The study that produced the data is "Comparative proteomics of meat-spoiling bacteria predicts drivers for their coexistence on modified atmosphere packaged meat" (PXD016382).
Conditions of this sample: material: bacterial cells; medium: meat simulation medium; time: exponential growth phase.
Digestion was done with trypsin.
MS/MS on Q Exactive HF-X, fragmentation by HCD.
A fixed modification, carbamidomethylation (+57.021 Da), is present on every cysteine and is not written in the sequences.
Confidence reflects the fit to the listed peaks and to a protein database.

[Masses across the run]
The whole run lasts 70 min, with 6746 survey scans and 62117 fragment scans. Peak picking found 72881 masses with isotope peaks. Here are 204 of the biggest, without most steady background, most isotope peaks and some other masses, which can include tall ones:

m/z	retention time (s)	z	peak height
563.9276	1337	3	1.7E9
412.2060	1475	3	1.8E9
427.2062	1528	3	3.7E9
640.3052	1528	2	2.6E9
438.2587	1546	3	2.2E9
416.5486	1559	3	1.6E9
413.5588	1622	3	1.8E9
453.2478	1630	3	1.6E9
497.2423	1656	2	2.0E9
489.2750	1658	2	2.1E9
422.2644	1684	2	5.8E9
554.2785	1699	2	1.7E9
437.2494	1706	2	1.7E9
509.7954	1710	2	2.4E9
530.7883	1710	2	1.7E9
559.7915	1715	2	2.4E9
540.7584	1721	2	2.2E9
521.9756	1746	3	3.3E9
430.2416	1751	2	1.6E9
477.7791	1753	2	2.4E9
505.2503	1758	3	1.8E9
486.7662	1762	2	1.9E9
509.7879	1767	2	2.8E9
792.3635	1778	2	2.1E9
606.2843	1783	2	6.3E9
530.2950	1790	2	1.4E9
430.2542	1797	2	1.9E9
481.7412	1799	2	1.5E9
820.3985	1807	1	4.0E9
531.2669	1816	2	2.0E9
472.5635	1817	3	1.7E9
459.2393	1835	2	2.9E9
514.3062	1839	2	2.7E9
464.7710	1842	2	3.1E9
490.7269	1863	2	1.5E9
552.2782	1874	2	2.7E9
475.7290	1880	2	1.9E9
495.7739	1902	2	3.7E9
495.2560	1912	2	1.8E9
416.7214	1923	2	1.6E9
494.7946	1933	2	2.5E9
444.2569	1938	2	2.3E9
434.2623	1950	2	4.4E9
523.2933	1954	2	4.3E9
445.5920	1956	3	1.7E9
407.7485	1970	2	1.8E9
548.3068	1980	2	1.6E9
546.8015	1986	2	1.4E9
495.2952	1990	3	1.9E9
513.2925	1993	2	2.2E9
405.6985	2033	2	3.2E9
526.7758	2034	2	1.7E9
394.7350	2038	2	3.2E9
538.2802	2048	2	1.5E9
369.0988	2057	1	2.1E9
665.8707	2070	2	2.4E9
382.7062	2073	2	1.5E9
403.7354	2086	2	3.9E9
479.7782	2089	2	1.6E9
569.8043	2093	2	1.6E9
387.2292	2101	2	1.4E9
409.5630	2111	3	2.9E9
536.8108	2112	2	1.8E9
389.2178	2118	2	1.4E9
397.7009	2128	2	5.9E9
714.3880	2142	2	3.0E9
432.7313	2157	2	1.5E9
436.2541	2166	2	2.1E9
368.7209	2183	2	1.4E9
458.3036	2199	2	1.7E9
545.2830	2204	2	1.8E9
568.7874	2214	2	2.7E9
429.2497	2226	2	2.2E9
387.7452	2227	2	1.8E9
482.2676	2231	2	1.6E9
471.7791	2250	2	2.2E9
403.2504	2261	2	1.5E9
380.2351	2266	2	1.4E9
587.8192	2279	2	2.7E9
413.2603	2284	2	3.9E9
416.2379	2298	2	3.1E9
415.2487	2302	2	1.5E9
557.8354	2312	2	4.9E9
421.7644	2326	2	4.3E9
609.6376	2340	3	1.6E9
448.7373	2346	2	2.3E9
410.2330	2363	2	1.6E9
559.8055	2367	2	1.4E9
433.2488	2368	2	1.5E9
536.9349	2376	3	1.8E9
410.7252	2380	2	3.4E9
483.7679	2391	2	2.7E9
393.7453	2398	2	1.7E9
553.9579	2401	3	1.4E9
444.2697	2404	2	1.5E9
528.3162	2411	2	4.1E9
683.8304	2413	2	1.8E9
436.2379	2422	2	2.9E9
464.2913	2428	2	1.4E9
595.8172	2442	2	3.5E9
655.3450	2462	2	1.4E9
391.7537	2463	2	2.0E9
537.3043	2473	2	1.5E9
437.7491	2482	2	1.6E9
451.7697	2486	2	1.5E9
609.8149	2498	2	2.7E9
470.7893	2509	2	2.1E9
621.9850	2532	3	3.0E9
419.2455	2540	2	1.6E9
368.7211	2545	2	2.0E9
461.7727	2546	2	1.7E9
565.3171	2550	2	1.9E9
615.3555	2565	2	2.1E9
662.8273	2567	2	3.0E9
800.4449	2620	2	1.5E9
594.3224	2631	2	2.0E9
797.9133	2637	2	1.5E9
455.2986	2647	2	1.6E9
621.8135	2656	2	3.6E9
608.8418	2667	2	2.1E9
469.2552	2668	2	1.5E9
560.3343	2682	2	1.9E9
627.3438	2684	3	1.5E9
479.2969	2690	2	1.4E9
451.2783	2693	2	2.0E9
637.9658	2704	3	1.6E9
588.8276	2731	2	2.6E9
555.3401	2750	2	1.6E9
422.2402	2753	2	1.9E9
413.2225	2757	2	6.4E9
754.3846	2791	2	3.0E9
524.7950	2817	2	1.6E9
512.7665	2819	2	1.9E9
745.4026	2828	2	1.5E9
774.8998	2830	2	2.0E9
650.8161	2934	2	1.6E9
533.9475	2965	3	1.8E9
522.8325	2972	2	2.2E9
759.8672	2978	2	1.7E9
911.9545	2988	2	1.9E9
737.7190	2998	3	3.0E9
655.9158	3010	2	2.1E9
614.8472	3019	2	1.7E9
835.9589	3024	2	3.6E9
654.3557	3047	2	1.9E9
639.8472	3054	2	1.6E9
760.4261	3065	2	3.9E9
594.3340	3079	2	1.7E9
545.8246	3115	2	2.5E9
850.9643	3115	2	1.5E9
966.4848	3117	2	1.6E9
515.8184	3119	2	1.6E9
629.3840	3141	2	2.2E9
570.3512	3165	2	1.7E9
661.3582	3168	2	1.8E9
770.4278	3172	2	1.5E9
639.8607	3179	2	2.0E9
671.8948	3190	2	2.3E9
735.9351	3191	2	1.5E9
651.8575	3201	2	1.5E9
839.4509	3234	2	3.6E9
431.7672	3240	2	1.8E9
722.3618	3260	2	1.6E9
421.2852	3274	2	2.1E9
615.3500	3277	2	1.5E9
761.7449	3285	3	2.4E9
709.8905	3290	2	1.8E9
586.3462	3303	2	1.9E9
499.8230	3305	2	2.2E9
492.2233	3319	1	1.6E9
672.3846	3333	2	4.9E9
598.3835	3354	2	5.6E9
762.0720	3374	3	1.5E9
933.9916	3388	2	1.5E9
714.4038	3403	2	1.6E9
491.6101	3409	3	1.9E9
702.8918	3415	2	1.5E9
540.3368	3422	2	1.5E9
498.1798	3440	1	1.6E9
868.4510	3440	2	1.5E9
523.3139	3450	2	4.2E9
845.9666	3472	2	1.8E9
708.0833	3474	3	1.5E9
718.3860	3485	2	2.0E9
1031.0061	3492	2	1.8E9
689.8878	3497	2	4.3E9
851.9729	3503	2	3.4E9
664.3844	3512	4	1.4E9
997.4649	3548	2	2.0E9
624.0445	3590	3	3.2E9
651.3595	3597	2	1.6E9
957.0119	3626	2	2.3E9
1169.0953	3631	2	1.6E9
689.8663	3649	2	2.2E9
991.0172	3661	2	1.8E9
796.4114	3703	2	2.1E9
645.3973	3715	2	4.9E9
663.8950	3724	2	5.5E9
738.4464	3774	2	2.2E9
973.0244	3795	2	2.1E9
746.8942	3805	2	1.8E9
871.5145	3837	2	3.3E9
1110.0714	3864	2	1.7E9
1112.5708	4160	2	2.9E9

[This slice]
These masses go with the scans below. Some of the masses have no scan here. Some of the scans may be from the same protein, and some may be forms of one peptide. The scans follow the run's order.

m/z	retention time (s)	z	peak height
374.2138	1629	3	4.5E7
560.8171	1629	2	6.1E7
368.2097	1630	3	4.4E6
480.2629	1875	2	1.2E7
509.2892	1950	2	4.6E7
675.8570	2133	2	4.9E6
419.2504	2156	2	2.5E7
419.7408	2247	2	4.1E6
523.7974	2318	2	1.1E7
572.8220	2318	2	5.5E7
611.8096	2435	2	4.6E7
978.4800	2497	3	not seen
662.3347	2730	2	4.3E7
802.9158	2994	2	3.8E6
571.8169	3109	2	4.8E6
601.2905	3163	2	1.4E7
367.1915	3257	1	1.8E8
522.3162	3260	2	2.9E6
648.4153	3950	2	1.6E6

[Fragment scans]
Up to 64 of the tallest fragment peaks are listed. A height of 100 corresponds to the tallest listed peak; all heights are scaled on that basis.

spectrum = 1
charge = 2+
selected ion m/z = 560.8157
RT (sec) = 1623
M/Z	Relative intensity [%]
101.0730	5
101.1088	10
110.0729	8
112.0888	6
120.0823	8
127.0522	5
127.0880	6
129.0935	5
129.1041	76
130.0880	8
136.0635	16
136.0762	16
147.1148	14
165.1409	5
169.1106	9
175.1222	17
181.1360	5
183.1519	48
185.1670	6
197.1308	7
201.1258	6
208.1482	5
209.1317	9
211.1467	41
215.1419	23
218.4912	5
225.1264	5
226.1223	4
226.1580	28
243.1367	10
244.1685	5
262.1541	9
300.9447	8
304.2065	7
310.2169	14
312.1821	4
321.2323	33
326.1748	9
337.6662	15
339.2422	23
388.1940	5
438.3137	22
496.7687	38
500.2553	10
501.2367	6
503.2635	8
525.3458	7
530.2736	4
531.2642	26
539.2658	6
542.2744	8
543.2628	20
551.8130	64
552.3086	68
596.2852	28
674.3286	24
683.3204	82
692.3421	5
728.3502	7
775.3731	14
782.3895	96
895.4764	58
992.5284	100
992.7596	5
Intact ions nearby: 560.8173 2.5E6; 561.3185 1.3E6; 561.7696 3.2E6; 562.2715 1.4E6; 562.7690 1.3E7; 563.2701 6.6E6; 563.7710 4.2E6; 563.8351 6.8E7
Annotation:
- a1, 101.1088
- imm. R-NH3, 112.0888
- imm. Y, 136.0762
- y1, 175.1222
- PI-CO internal, 183.1519
- b2-H2O, 208.1482
- b2-NH3, 209.1317
- PI internal, 211.1467
- b2, 226.1580
- PIV internal, 310.2169
- b3-H2O, 321.2323
- b3, 339.2422
- b4, 438.3137
- y10(2+), 496.7687
- b5, 525.3458
- y5, 539.2658
- precursor-H2O(2+), 551.8130
- precursor-NH3(2+), 552.3086
- y6, 596.2852
- y7, 683.3204
- y8, 782.3895
- y9, 895.4764
- y10, 992.5284
Sequence: KPIVSGSGYGR
How sure: 0.99

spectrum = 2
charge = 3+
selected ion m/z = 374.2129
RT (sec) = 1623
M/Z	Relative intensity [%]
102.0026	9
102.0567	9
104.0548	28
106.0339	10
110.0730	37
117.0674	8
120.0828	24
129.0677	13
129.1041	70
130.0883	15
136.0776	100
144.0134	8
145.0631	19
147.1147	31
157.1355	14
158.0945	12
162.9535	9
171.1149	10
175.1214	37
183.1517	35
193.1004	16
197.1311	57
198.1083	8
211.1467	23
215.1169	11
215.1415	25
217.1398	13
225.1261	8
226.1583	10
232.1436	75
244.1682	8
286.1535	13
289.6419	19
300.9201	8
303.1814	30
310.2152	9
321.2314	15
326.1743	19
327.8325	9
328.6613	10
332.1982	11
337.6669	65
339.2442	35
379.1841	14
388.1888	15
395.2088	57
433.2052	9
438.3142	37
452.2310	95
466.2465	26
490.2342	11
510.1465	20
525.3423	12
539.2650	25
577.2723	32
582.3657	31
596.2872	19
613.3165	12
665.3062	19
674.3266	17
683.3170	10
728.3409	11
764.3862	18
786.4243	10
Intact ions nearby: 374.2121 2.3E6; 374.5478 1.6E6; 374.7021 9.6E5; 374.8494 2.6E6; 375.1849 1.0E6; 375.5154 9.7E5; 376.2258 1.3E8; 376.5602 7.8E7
Same neutral mass as scan 1, in a different charge state and at about the same time. Recurring here: that scan's b2, b3, b4, b5, y1, y5, y6 and y7.
Annotation:
- SG-CO internal, 117.0674
- imm. Y, 136.0776
- SG internal, 145.0631
- y1-NH3, 158.0945
- y1, 175.1214
- y3(2+), 198.1083
- b4-NH3(2+), 211.1467
- y2-NH3, 215.1169
- b2, 226.1583
- y2, 232.1436
- y6-H2O(2+), 289.6419
- PIV internal, 310.2152
- b3-H2O, 321.2314
- b3, 339.2442
- y3, 395.2088
- b4, 438.3142
- y4, 452.2310
- b5, 525.3423
- y5, 539.2650
- b6, 582.3657
- y6, 596.2872
- y7-H2O, 665.3062
- y7, 683.3170
- y8-H2O, 764.3862
Sequence: KPIVSGSGYGR
How sure: 0.99

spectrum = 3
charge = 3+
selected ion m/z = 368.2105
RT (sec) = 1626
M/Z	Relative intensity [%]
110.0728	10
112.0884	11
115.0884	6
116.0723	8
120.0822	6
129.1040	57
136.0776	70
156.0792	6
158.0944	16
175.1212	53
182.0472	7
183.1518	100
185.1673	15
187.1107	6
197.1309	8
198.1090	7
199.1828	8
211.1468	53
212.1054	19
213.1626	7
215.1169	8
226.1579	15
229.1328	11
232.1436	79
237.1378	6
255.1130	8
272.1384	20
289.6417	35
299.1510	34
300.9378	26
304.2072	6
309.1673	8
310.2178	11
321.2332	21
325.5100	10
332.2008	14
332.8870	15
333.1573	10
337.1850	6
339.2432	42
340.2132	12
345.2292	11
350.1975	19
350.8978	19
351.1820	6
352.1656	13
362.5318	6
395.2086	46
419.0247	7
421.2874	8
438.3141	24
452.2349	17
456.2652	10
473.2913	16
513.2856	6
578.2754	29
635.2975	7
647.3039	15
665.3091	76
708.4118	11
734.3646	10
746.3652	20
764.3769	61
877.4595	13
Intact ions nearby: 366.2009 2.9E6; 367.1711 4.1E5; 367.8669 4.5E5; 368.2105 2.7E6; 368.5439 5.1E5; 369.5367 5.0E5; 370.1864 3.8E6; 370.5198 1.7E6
Compared with scan 1, the neutral mass is about 18.01 Da lighter. The peaks in common include that scan's b2, b3, b4 and y1. Shifted by that mass: that scan's y6 to 578.2754, y7 to 665.3091, y8 to 764.3769, y9 to 877.4595.
Annotation:
- imm. R-NH3, 112.0884
- imm. Y, 136.0776
- y1-NH3, 158.0944
- y1, 175.1212
- IV-CO internal, 185.1673
- VS internal, 187.1107
- y3(2+), 198.1090
- b4-NH3(2+), 211.1468
- IV internal, 213.1626
- y2-NH3, 215.1169
- b2, 226.1579
- y2, 232.1436
- y6(2+), 289.6417
- PIV internal, 310.2178
- b3-H2O, 321.2332
- y10(3+), 325.5100
- y7(2+), 333.1573
- b3, 339.2432
- precursor-NH3(3+), 362.5318
- y3, 395.2086
- b4-NH3, 421.2874
- b4, 438.3141
- y4, 452.2349
- y6, 578.2754
- y7-H2O, 647.3039
- y7, 665.3091
- b8, 708.4118
- y8-H2O, 746.3652
- y8, 764.3769
- y9, 877.4595
Sequence: KPIVSGS[Dehydrated]GYGR
How sure: 0.80
Other contenders: KPIVS[Dehydrated]GSGYGR, 0.05
The doubt is over which residue is modified.

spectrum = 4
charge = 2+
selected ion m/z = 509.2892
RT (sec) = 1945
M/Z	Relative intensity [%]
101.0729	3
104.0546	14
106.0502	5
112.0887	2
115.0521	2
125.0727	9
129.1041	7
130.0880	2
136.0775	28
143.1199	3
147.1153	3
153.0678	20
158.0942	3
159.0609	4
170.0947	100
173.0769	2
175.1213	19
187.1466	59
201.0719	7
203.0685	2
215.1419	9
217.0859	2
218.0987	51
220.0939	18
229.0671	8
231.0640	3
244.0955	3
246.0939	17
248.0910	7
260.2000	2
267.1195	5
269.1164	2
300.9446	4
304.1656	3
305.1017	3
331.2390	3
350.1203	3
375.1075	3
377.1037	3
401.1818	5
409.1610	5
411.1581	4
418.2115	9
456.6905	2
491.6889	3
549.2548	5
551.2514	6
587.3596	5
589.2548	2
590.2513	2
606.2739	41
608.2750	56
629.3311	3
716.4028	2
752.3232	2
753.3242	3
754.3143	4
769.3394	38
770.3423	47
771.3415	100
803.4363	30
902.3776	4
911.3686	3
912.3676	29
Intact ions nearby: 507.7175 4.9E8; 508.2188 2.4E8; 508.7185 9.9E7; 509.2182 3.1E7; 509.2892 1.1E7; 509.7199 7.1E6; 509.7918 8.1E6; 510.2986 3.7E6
Annotation:
- y1-H2O, 129.1041
- y1-NH3, 130.0880
- y1, 147.1153
- a2, 187.1466
- b2, 215.1419
- y2, 260.2000
- y3, 331.2390
- y6, 587.3596
- y7, 716.4028
- y8, 803.4363
Sequence: TISEANAALK
How sure: 0.90
Further peaks fit a co-eluting peptide: NMYGMNER, 2+, precursor 507.72. Ions: y1 175.1213, b2 246.0939, y2 304.1656, b3 409.1610, y3 418.2115, y4 549.2548, y5 606.2739, y6 769.3394

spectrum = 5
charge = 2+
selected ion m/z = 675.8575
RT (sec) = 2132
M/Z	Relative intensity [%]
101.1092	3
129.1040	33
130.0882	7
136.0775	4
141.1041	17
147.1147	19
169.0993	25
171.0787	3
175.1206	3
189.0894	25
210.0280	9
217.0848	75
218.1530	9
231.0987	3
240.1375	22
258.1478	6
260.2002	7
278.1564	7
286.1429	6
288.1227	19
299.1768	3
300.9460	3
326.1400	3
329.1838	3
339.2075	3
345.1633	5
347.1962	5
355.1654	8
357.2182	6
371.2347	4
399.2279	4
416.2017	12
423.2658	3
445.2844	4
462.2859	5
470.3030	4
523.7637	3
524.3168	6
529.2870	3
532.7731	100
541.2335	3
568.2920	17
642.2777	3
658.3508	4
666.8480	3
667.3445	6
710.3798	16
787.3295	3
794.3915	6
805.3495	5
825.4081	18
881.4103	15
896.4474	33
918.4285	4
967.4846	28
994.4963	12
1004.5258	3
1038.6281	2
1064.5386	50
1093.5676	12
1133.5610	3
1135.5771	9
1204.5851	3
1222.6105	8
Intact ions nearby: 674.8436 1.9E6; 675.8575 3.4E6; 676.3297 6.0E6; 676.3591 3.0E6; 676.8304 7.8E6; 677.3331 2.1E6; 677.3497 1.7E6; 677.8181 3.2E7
Annotation:
- a1, 101.1092
- y1-H2O, 129.1040
- y1-NH3, 130.0882
- y1, 147.1147
- y2, 218.1530
- b2-H2O, 240.1375
- b2, 258.1478
- y3-H2O, 329.1838
- b3-H2O, 339.2075
- y3, 347.1962
- b3, 357.2182
- b4, 470.3030
- precursor-H2O(2+), 666.8480
- precursor-NH3(2+), 667.3445
- y8, 881.4103
- y9, 994.4963
- b9, 1004.5258
- y10, 1093.5676
- b10, 1133.5610
- y11, 1222.6105
Sequence: KEVLGNTFDEAK
How sure: 0.99
Further peaks fit a co-eluting peptide: SEAPAADGETYIK, 2+, precursor 676.33. Ions: b2 217.0848, y2 260.2002, b3 288.1227, y3 423.2658, y4 524.3168, b7 642.2777, y6 710.3798, y7 825.4081, y8 896.4474, y9 967.4846, y10 1064.5386, y11 1135.5771

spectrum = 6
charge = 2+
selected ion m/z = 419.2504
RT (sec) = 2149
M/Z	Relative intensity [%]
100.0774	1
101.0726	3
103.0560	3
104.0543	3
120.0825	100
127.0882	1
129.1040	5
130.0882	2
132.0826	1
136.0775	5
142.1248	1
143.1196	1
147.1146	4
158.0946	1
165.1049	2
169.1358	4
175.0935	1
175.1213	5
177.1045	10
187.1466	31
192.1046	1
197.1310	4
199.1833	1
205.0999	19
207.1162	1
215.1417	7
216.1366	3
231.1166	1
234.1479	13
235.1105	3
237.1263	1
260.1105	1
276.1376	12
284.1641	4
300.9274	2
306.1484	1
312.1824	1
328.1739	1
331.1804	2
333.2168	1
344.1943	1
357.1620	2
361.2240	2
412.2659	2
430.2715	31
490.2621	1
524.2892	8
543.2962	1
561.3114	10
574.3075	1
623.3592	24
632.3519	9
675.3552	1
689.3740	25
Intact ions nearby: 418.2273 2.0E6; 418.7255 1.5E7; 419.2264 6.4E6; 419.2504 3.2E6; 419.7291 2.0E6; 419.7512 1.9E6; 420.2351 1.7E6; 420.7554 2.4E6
Annotation:
- imm. Y, 136.0775
- y1-NH3, 158.0946
- y1, 175.1213
- a2, 187.1466
- b2-H2O, 197.1310
- b2, 215.1417
- y5(2+), 312.1824
- y3-NH3, 344.1943
- y3, 361.2240
- y4, 524.2892
- y5, 623.3592
Sequence: TIVYSVR
How sure: 0.99

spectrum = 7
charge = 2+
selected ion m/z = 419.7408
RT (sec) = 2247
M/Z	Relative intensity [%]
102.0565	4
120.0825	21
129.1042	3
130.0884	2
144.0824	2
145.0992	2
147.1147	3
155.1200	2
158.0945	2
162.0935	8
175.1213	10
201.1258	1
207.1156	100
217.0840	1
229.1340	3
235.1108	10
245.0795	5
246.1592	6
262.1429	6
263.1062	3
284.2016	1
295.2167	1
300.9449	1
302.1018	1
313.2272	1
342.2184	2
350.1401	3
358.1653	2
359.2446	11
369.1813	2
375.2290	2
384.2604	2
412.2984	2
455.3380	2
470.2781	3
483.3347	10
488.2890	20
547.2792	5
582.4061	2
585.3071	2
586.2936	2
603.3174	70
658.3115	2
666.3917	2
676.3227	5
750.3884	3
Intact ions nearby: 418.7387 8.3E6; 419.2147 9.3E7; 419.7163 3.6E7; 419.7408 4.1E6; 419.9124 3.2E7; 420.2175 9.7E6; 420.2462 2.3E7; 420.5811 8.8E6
Annotation:
- imm. F, 120.0825
- y1-NH3, 130.0884
- a2, 145.0992
- y1, 147.1147
- y6, 666.3917
Sequence: TATGFTIK
How sure: 0.85
Other contenders: none of these, 0.15

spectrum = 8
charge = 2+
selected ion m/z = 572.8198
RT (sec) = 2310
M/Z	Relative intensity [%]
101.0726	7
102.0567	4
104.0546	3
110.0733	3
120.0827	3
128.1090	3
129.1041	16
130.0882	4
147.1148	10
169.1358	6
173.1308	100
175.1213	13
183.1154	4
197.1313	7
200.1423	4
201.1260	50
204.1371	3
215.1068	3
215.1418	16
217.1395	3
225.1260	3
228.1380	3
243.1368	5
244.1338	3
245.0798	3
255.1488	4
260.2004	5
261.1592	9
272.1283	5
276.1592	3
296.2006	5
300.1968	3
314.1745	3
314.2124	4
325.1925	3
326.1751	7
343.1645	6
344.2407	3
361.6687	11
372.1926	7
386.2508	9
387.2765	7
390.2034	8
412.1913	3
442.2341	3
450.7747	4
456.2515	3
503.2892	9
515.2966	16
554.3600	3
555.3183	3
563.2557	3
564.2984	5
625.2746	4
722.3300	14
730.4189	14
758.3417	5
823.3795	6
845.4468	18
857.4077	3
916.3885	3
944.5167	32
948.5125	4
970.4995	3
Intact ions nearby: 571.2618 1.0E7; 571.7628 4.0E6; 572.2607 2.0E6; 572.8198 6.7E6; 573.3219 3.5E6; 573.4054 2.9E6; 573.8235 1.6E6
Annotation:
- imm. E, 102.0567
- y1-H2O, 129.1041
- y1-NH3, 130.0882
- y1, 147.1148
- a2, 173.1308
- b2-H2O, 183.1154
- b2, 201.1260
- VD internal, 215.1068
- IE-CO internal, 215.1418
- IE-H2O internal, 225.1260
- GVA internal, 228.1380
- IE internal, 243.1368
- y2-NH3, 244.1338
- y2, 261.1592
- VDG internal, 272.1283
- b3, 300.1968
- VVD internal, 314.1745
- DGVA internal, 343.1645
- y3-H2O, 372.1926
- y3, 390.2034
- y4, 503.2892
- y7, 730.4189
- y8, 845.4468
- y9, 944.5167
Sequence: TVVDGVAIENK
How sure: 0.99

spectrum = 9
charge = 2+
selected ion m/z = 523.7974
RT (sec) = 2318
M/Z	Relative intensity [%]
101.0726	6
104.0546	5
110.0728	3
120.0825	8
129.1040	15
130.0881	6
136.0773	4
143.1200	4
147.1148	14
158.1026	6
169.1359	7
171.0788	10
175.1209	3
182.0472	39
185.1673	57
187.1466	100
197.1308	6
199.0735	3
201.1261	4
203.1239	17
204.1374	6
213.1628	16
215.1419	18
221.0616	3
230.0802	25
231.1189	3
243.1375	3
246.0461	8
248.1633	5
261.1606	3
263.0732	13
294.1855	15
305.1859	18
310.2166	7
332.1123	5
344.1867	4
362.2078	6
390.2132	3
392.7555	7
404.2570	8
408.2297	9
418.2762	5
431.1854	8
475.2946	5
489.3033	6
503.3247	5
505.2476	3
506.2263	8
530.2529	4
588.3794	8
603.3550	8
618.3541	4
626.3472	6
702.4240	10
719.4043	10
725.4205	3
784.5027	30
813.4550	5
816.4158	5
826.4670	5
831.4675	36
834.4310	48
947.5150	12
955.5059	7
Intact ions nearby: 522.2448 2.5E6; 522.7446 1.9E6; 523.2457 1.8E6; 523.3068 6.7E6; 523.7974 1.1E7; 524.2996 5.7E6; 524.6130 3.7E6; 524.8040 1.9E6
Annotation:
- y1-H2O, 129.1040
- y1-NH3, 130.0881
- y1, 147.1148
- a2, 185.1673
- y2, 204.1374
- b2, 213.1628
- y3, 305.1859
- DTD internal, 332.1123
- y4, 404.2570
- DTDV internal, 431.1854
- y5, 503.3247
- y6, 618.3541
- y7, 719.4043
- y8-H2O, 816.4158
- y8, 834.4310
- y9, 947.5150
Sequence: VLDTDVVTGK
How sure: 0.99

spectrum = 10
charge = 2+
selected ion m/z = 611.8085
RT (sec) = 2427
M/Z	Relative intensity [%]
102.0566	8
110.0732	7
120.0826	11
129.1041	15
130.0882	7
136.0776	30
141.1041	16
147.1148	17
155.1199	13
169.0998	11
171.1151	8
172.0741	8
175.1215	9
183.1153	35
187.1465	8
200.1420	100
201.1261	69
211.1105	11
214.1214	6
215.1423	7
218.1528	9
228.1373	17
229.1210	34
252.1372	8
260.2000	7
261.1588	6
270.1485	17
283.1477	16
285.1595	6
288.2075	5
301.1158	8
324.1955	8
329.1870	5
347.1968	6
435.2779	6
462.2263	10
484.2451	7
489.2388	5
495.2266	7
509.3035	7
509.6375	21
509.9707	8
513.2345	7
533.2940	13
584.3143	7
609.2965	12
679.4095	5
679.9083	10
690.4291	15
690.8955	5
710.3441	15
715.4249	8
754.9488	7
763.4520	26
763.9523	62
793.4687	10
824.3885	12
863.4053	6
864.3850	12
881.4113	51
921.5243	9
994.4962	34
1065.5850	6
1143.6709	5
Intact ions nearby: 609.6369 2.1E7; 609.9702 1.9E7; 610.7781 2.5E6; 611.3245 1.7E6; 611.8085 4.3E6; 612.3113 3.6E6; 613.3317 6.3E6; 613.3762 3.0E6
Relative to scan 5, this peptide measures about 128.10 Da lighter. Recurring here: scan 5's y1, y2, y3, y8 and y9. Shifted by that mass: scan 5's b3 to 229.1210 (b2 here).
Annotation:
- a1, 102.0566
- imm. F, 120.0826
- y1-H2O, 129.1041
- y1-NH3, 130.0882
- y1, 147.1148
- y2-H2O, 200.1420
- a2, 201.1261
- b2-H2O, 211.1105
- y2, 218.1528
- b2, 229.1210
- LGN internal, 285.1595
- b3-H2O, 324.1955
- y3-H2O, 329.1870
- y3, 347.1968
- y4, 462.2263
- y9-NH3(2+), 489.2388
- y5, 609.2965
- y6, 710.3441
- y7, 824.3885
- y8-H2O, 863.4053
- y8-NH3, 864.3850
- y8, 881.4113
- y9, 994.4962
Sequence: EVLGNTFDEAK
How sure: 0.99

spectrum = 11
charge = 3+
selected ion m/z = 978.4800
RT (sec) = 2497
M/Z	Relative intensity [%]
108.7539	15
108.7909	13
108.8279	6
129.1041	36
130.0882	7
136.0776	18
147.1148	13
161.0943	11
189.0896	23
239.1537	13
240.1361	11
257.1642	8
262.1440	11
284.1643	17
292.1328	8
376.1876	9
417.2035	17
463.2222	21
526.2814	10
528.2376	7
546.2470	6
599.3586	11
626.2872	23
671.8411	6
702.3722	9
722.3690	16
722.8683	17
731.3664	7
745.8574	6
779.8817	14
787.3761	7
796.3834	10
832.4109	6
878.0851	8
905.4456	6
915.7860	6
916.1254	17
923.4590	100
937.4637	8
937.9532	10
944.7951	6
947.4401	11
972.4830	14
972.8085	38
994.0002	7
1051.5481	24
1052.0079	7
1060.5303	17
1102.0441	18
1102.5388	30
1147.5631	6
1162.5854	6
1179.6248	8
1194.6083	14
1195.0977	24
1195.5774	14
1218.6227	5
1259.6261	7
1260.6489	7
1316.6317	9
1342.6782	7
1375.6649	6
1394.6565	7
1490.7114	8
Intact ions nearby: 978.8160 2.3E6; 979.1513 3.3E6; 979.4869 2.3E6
Annotation:
- y1-H2O, 129.1041
- y1-NH3, 130.0882
- imm. Y, 136.0776
- y1, 147.1148
- a2, 161.0943
- b2, 189.0896
- QK internal, 257.1642
- y2, 262.1440
- b3-H2O, 284.1643
- YQ internal, 292.1328
- y3, 376.1876
- b4, 417.2035
- y4, 463.2222
- y9(2+), 526.2814
- b5-H2O, 528.2376
- b5, 546.2470
- y5, 626.2872
- y11(2+), 671.8411
- y12(2+), 722.3690
- y12(2+) M+1, 722.8683
- b7, 731.3664
- b14(2+), 745.8574
- y13(2+), 779.8817
- b15-H2O(2+), 787.3761
- b15(2+), 796.3834
- b8, 832.4109
- y8-H2O, 905.4456
- y24(3+), 915.7860
- y24(3+) M+1, 916.1254
- y8, 923.4590
- y16(2+), 937.4637
- y25(3+), 944.7951
- b9, 947.4401
- precursor-H2O(3+), 972.4830
- precursor-NH3(3+), 972.8085
- y17(2+), 994.0002
- y9, 1051.5481
- b10, 1060.5303
- y19(2+), 1102.0441
- y19(2+) M+1, 1102.5388
- b11, 1147.5631
- y10-NH3, 1162.5854
- y10, 1179.6248
- y21(2+), 1194.6083
- b12, 1260.6489
- y23(2+), 1316.6317
- y11, 1342.6782
- b13, 1375.6649
- b14, 1490.7114
Sequence: TSIDEGKTDISLDDTYQKPTVYSNDK
How sure: 0.99

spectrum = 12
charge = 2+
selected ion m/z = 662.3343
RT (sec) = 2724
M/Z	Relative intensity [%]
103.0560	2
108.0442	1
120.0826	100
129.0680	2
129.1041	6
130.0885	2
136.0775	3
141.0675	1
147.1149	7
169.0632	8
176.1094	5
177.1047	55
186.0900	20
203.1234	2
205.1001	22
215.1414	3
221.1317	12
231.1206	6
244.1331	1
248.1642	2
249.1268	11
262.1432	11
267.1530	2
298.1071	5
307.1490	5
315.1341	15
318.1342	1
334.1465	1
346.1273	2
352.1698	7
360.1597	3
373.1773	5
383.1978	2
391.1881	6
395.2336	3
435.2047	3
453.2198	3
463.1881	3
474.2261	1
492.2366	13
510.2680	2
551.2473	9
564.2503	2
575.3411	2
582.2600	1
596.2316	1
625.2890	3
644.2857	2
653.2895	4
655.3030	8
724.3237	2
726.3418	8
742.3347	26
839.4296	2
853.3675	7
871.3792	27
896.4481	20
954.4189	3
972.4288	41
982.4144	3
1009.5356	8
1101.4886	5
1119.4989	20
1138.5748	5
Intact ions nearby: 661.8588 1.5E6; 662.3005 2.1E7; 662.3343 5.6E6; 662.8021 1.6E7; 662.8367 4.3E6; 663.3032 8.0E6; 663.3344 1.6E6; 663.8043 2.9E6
Annotation:
- imm. F, 120.0826
- y1-H2O, 129.1041
- y1-NH3, 130.0885
- y1, 147.1149
- b2-NH3, 169.0632
- b2, 186.0900
- y2, 248.1642
- b3-NH3, 298.1071
- b3, 315.1341
- y3, 395.2336
- y4, 510.2680
- y5, 625.2890
- y6, 726.3418
- y7, 839.4296
- y8, 896.4481
- y9, 1009.5356
- y10, 1138.5748
Sequence: GQEIGITDDFTK
How sure: 0.99
Further peaks fit a co-eluting peptide: GFFTESYTEDK, 2+, precursor 662.30. Ions: b2 205.1001, y2 262.1432, b3 352.1698, y3 391.1881, b4 453.2198, y4 492.2366, b5 582.2600, y5 655.3030, y6 742.3347, y7 871.3792, y8 972.4288, y9 1119.4989

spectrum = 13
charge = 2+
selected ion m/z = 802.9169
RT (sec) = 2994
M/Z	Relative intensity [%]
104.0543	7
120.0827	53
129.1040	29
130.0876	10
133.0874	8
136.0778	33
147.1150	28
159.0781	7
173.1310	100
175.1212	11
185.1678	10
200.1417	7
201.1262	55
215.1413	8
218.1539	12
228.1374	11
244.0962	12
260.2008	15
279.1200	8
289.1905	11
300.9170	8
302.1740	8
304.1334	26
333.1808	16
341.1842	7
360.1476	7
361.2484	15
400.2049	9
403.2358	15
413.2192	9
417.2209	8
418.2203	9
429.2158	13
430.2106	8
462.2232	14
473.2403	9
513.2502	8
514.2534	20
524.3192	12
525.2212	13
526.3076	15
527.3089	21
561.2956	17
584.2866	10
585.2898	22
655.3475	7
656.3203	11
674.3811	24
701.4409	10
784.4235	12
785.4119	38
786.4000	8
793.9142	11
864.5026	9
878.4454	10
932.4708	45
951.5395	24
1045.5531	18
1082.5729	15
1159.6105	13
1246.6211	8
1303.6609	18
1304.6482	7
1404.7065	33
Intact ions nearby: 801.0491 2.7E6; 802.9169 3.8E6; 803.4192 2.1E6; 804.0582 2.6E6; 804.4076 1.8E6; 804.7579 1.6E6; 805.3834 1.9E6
Annotation:
- y1-H2O, 129.1040
- y1-NH3, 130.0876
- y1, 147.1150
- TG internal, 159.0781
- a2, 173.1310
- NI-CO internal, 200.1417
- b2, 201.1262
- NI internal, 228.1374
- b3, 302.1740
- y3, 333.1808
- b4-H2O, 341.1842
- y4, 462.2232
- y5, 561.2956
- b7-H2O, 655.3475
- y6, 674.3811
- y7-H2O, 785.4119
- y7-NH3, 786.4000
- precursor-H2O(2+), 793.9142
- y8, 932.4708
- y9, 1045.5531
- y10, 1159.6105
- y11, 1246.6211
- y12, 1303.6609
- y13, 1404.7065
Sequence: TVTGSNIEEIVEGEK
How sure: 0.99

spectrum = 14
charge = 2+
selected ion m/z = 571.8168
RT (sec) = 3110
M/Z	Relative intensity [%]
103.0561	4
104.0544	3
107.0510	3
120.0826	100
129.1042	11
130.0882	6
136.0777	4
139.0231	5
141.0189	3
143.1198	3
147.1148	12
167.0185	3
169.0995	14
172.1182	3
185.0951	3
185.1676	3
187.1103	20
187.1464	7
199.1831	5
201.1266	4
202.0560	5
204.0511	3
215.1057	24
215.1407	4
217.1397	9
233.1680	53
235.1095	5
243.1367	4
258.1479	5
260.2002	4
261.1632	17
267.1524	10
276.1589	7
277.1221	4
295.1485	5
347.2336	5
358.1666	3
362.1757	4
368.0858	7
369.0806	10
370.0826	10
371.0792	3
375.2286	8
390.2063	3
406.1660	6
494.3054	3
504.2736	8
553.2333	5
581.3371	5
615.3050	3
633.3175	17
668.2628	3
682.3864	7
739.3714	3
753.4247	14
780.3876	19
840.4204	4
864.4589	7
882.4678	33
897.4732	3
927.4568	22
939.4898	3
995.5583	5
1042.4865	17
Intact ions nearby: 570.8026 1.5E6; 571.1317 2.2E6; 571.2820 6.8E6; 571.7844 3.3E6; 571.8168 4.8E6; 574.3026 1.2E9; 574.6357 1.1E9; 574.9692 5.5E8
Annotation:
- imm. F, 120.0826
- y1-H2O, 129.1042
- y1-NH3, 130.0882
- y1, 147.1148
- SL internal, 201.1266
- LE-CO internal, 215.1407
- a2, 233.1680
- SF internal, 235.1095
- LE internal, 243.1367
- y2, 260.2002
- b2, 261.1632
- y3, 347.2336
- b3, 390.2063
- y4, 494.3054
- y5, 581.3371
- y6, 682.3864
- y7, 753.4247
- y8-H2O, 864.4589
- y8, 882.4678
- y9, 995.5583
Sequence: FLEATSFSLK
How sure: 0.99
Further peaks fit a co-eluting peptide: VDFFEEVEK, 2+, precursor 571.28. Ions: b2 215.1057, y2 276.1589, b3 362.1757, y3 375.2286, y4 504.2736, y5 633.3175, y6 780.3876, y7 927.4568, y8 1042.4865

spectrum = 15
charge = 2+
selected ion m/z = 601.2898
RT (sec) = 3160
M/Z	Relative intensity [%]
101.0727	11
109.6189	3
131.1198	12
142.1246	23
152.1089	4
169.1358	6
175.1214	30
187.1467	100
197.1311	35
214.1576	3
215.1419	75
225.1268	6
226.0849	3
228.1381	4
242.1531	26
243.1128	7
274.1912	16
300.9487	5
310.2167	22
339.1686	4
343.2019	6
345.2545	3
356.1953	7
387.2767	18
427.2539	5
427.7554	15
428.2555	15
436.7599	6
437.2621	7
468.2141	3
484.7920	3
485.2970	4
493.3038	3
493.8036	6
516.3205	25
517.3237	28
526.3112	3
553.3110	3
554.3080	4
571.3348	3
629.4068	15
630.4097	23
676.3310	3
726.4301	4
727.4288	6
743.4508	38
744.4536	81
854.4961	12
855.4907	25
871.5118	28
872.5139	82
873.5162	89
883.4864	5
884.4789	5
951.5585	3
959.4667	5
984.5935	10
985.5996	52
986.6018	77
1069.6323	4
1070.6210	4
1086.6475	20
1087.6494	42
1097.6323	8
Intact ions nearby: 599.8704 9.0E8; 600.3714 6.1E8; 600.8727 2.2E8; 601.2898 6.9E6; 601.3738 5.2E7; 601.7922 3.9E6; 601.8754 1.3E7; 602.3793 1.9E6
Annotation:
- a1, 101.0727
- y1, 175.1214
- b2-NH3, 226.0849
- b2, 243.1128
- y5, 676.3310
- y7, 959.4667
Sequence: QNPWSWPMR
How sure: 0.85
Other contenders: none of these, 0.15

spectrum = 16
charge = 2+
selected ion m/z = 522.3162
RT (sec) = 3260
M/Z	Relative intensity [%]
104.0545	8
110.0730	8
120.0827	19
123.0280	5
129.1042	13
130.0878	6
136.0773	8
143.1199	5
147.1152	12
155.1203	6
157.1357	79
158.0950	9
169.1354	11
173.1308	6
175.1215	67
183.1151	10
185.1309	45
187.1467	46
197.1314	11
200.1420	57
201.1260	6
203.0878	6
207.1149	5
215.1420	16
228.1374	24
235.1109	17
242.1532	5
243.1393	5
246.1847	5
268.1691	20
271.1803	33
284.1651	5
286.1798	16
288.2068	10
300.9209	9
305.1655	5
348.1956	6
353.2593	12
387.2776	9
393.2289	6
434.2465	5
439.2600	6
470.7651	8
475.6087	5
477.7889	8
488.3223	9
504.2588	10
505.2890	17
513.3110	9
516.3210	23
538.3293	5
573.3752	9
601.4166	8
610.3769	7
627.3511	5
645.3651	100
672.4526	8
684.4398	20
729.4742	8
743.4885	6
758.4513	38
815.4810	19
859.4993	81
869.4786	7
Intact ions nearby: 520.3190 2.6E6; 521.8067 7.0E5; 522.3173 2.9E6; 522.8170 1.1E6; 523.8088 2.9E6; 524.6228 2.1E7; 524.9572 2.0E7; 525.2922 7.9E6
Annotation:
- a2, 157.1357
- y1-NH3, 158.0950
- y1, 175.1215
- b2, 185.1309
- LT-CO internal, 187.1467
- LT-H2O internal, 197.1314
- LT internal, 215.1420
- IE internal, 243.1393
- b3-H2O, 268.1691
- y2-NH3, 271.1803
- b3, 286.1798
- y2, 288.2068
- y3, 387.2776
- y8-H2O(2+), 477.7889
- precursor-H2O(2+), 513.3110
- y4, 516.3210
- y5-H2O, 627.3511
- y5, 645.3651
- y6, 758.4513
- y7, 859.4993
Sequence: ALTIEEVLR
How sure: 0.99

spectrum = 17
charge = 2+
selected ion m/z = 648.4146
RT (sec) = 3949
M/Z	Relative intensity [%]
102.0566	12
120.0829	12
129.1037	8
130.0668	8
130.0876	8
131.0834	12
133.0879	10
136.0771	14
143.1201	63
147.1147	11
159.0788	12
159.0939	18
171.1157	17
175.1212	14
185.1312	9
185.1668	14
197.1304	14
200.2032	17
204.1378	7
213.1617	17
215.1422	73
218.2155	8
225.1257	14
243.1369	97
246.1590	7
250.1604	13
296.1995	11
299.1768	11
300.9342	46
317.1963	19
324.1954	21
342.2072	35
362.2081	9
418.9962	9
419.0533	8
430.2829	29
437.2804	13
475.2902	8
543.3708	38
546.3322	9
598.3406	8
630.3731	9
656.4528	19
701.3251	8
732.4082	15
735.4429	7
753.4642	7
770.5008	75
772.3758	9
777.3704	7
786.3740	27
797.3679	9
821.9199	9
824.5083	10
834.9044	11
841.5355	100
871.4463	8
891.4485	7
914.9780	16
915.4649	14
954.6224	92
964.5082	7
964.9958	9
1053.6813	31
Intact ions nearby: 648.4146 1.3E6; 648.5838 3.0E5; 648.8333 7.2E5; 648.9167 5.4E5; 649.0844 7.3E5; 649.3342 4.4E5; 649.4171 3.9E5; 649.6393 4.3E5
Annotation:
- a1, 102.0566
- y1, 175.1212
- LA internal, 185.1312
- LV-CO internal, 185.1668
- LV internal, 213.1617
- a2, 215.1422
- b2-H2O, 225.1257
- b2, 243.1369
- y2, 246.1590
- LAN internal, 299.1768
- y3, 317.1963
- b3-H2O, 324.1954
- b3, 342.2072
- y4, 430.2829
- b4-H2O, 437.2804
- y5, 543.3708
- y6, 656.4528
- b7-H2O, 735.4429
- b7, 753.4642
- y7, 770.5008
- y8-NH3, 824.5083
- y8, 841.5355
- y9, 954.6224
Sequence: ELVLANLLLAAR
How sure: 0.99

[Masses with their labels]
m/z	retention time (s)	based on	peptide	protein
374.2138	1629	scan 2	KPIVSGSGYGR	L,D-TPase catalytic domain-containing protein (A0A7Z8CZA0)
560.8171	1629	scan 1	KPIVSGSGYGR	L,D-TPase catalytic domain-containing protein (A0A7Z8CZA0)
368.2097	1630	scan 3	KPIVSGS[Dehydrated]GYGR (site uncertain)	L,D-TPase catalytic domain-containing protein (A0A7Z8CZA0)
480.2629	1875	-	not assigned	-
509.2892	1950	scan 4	TISEANAALK	L,D-TPase catalytic domain-containing protein (A0A7Z8CZA0)
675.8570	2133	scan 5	KEVLGNTFDEAK	L,D-TPase catalytic domain-containing protein (A0A7Z8CZA0)
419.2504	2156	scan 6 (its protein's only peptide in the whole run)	TIVYSVR	khpA (rests on one peptide)
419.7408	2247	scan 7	TATGFTIK	L,D-TPase catalytic domain-containing protein (A0A7Z8CZA0)
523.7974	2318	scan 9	VLDTDVVTGK	L,D-TPase catalytic domain-containing protein (A0A7Z8CZA0)
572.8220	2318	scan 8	TVVDGVAIENK	L,D-TPase catalytic domain-containing protein (A0A7Z8CZA0)
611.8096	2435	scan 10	EVLGNTFDEAK	L,D-TPase catalytic domain-containing protein (A0A7Z8CZA0)
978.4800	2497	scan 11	TSIDEGKTDISLDDTYQKPTVYSNDK	L,D-TPase catalytic domain-containing protein (A0A7Z8CZA0)
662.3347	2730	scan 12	GQEIGITDDFTK	L,D-TPase catalytic domain-containing protein (A0A7Z8CZA0)
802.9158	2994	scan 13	TVTGSNIEEIVEGEK	D-3-phosphoglycerate dehydrogenase (A0AAW8R9S8)
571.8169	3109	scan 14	FLEATSFSLK	Transcriptional regulator (A0A7Z8G5D8)
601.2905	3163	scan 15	QNPWSWPMR	L,D-TPase catalytic domain-containing protein (A0A7Z8CZA0)
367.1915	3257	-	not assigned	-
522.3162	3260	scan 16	ALTIEEVLR	D-3-phosphoglycerate dehydrogenase (A0AAW8R9S8)
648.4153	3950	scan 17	ELVLANLLLAAR	D-3-phosphoglycerate dehydrogenase (A0AAW8R9S8)

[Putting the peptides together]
- Scans 1, 2, 3, 4, 5, 7, 8, 9, 10, 11, 12 and 15: 10 peptides of L,D-TPase catalytic domain-containing protein (CKN69_05240, A0A7Z8CZA0). These scans cover residues 37-57, 79-90, 99-107, 153-172, 179-204, 318-328 and 354-363 of its 452 residues.
- Scans 13, 16 and 17: 3 peptides of D-3-phosphoglycerate dehydrogenase (MX635_08315, A0AAW8R9S8). These scans cover residues 88-99, 110-124 and 182-190 of its 394 residues.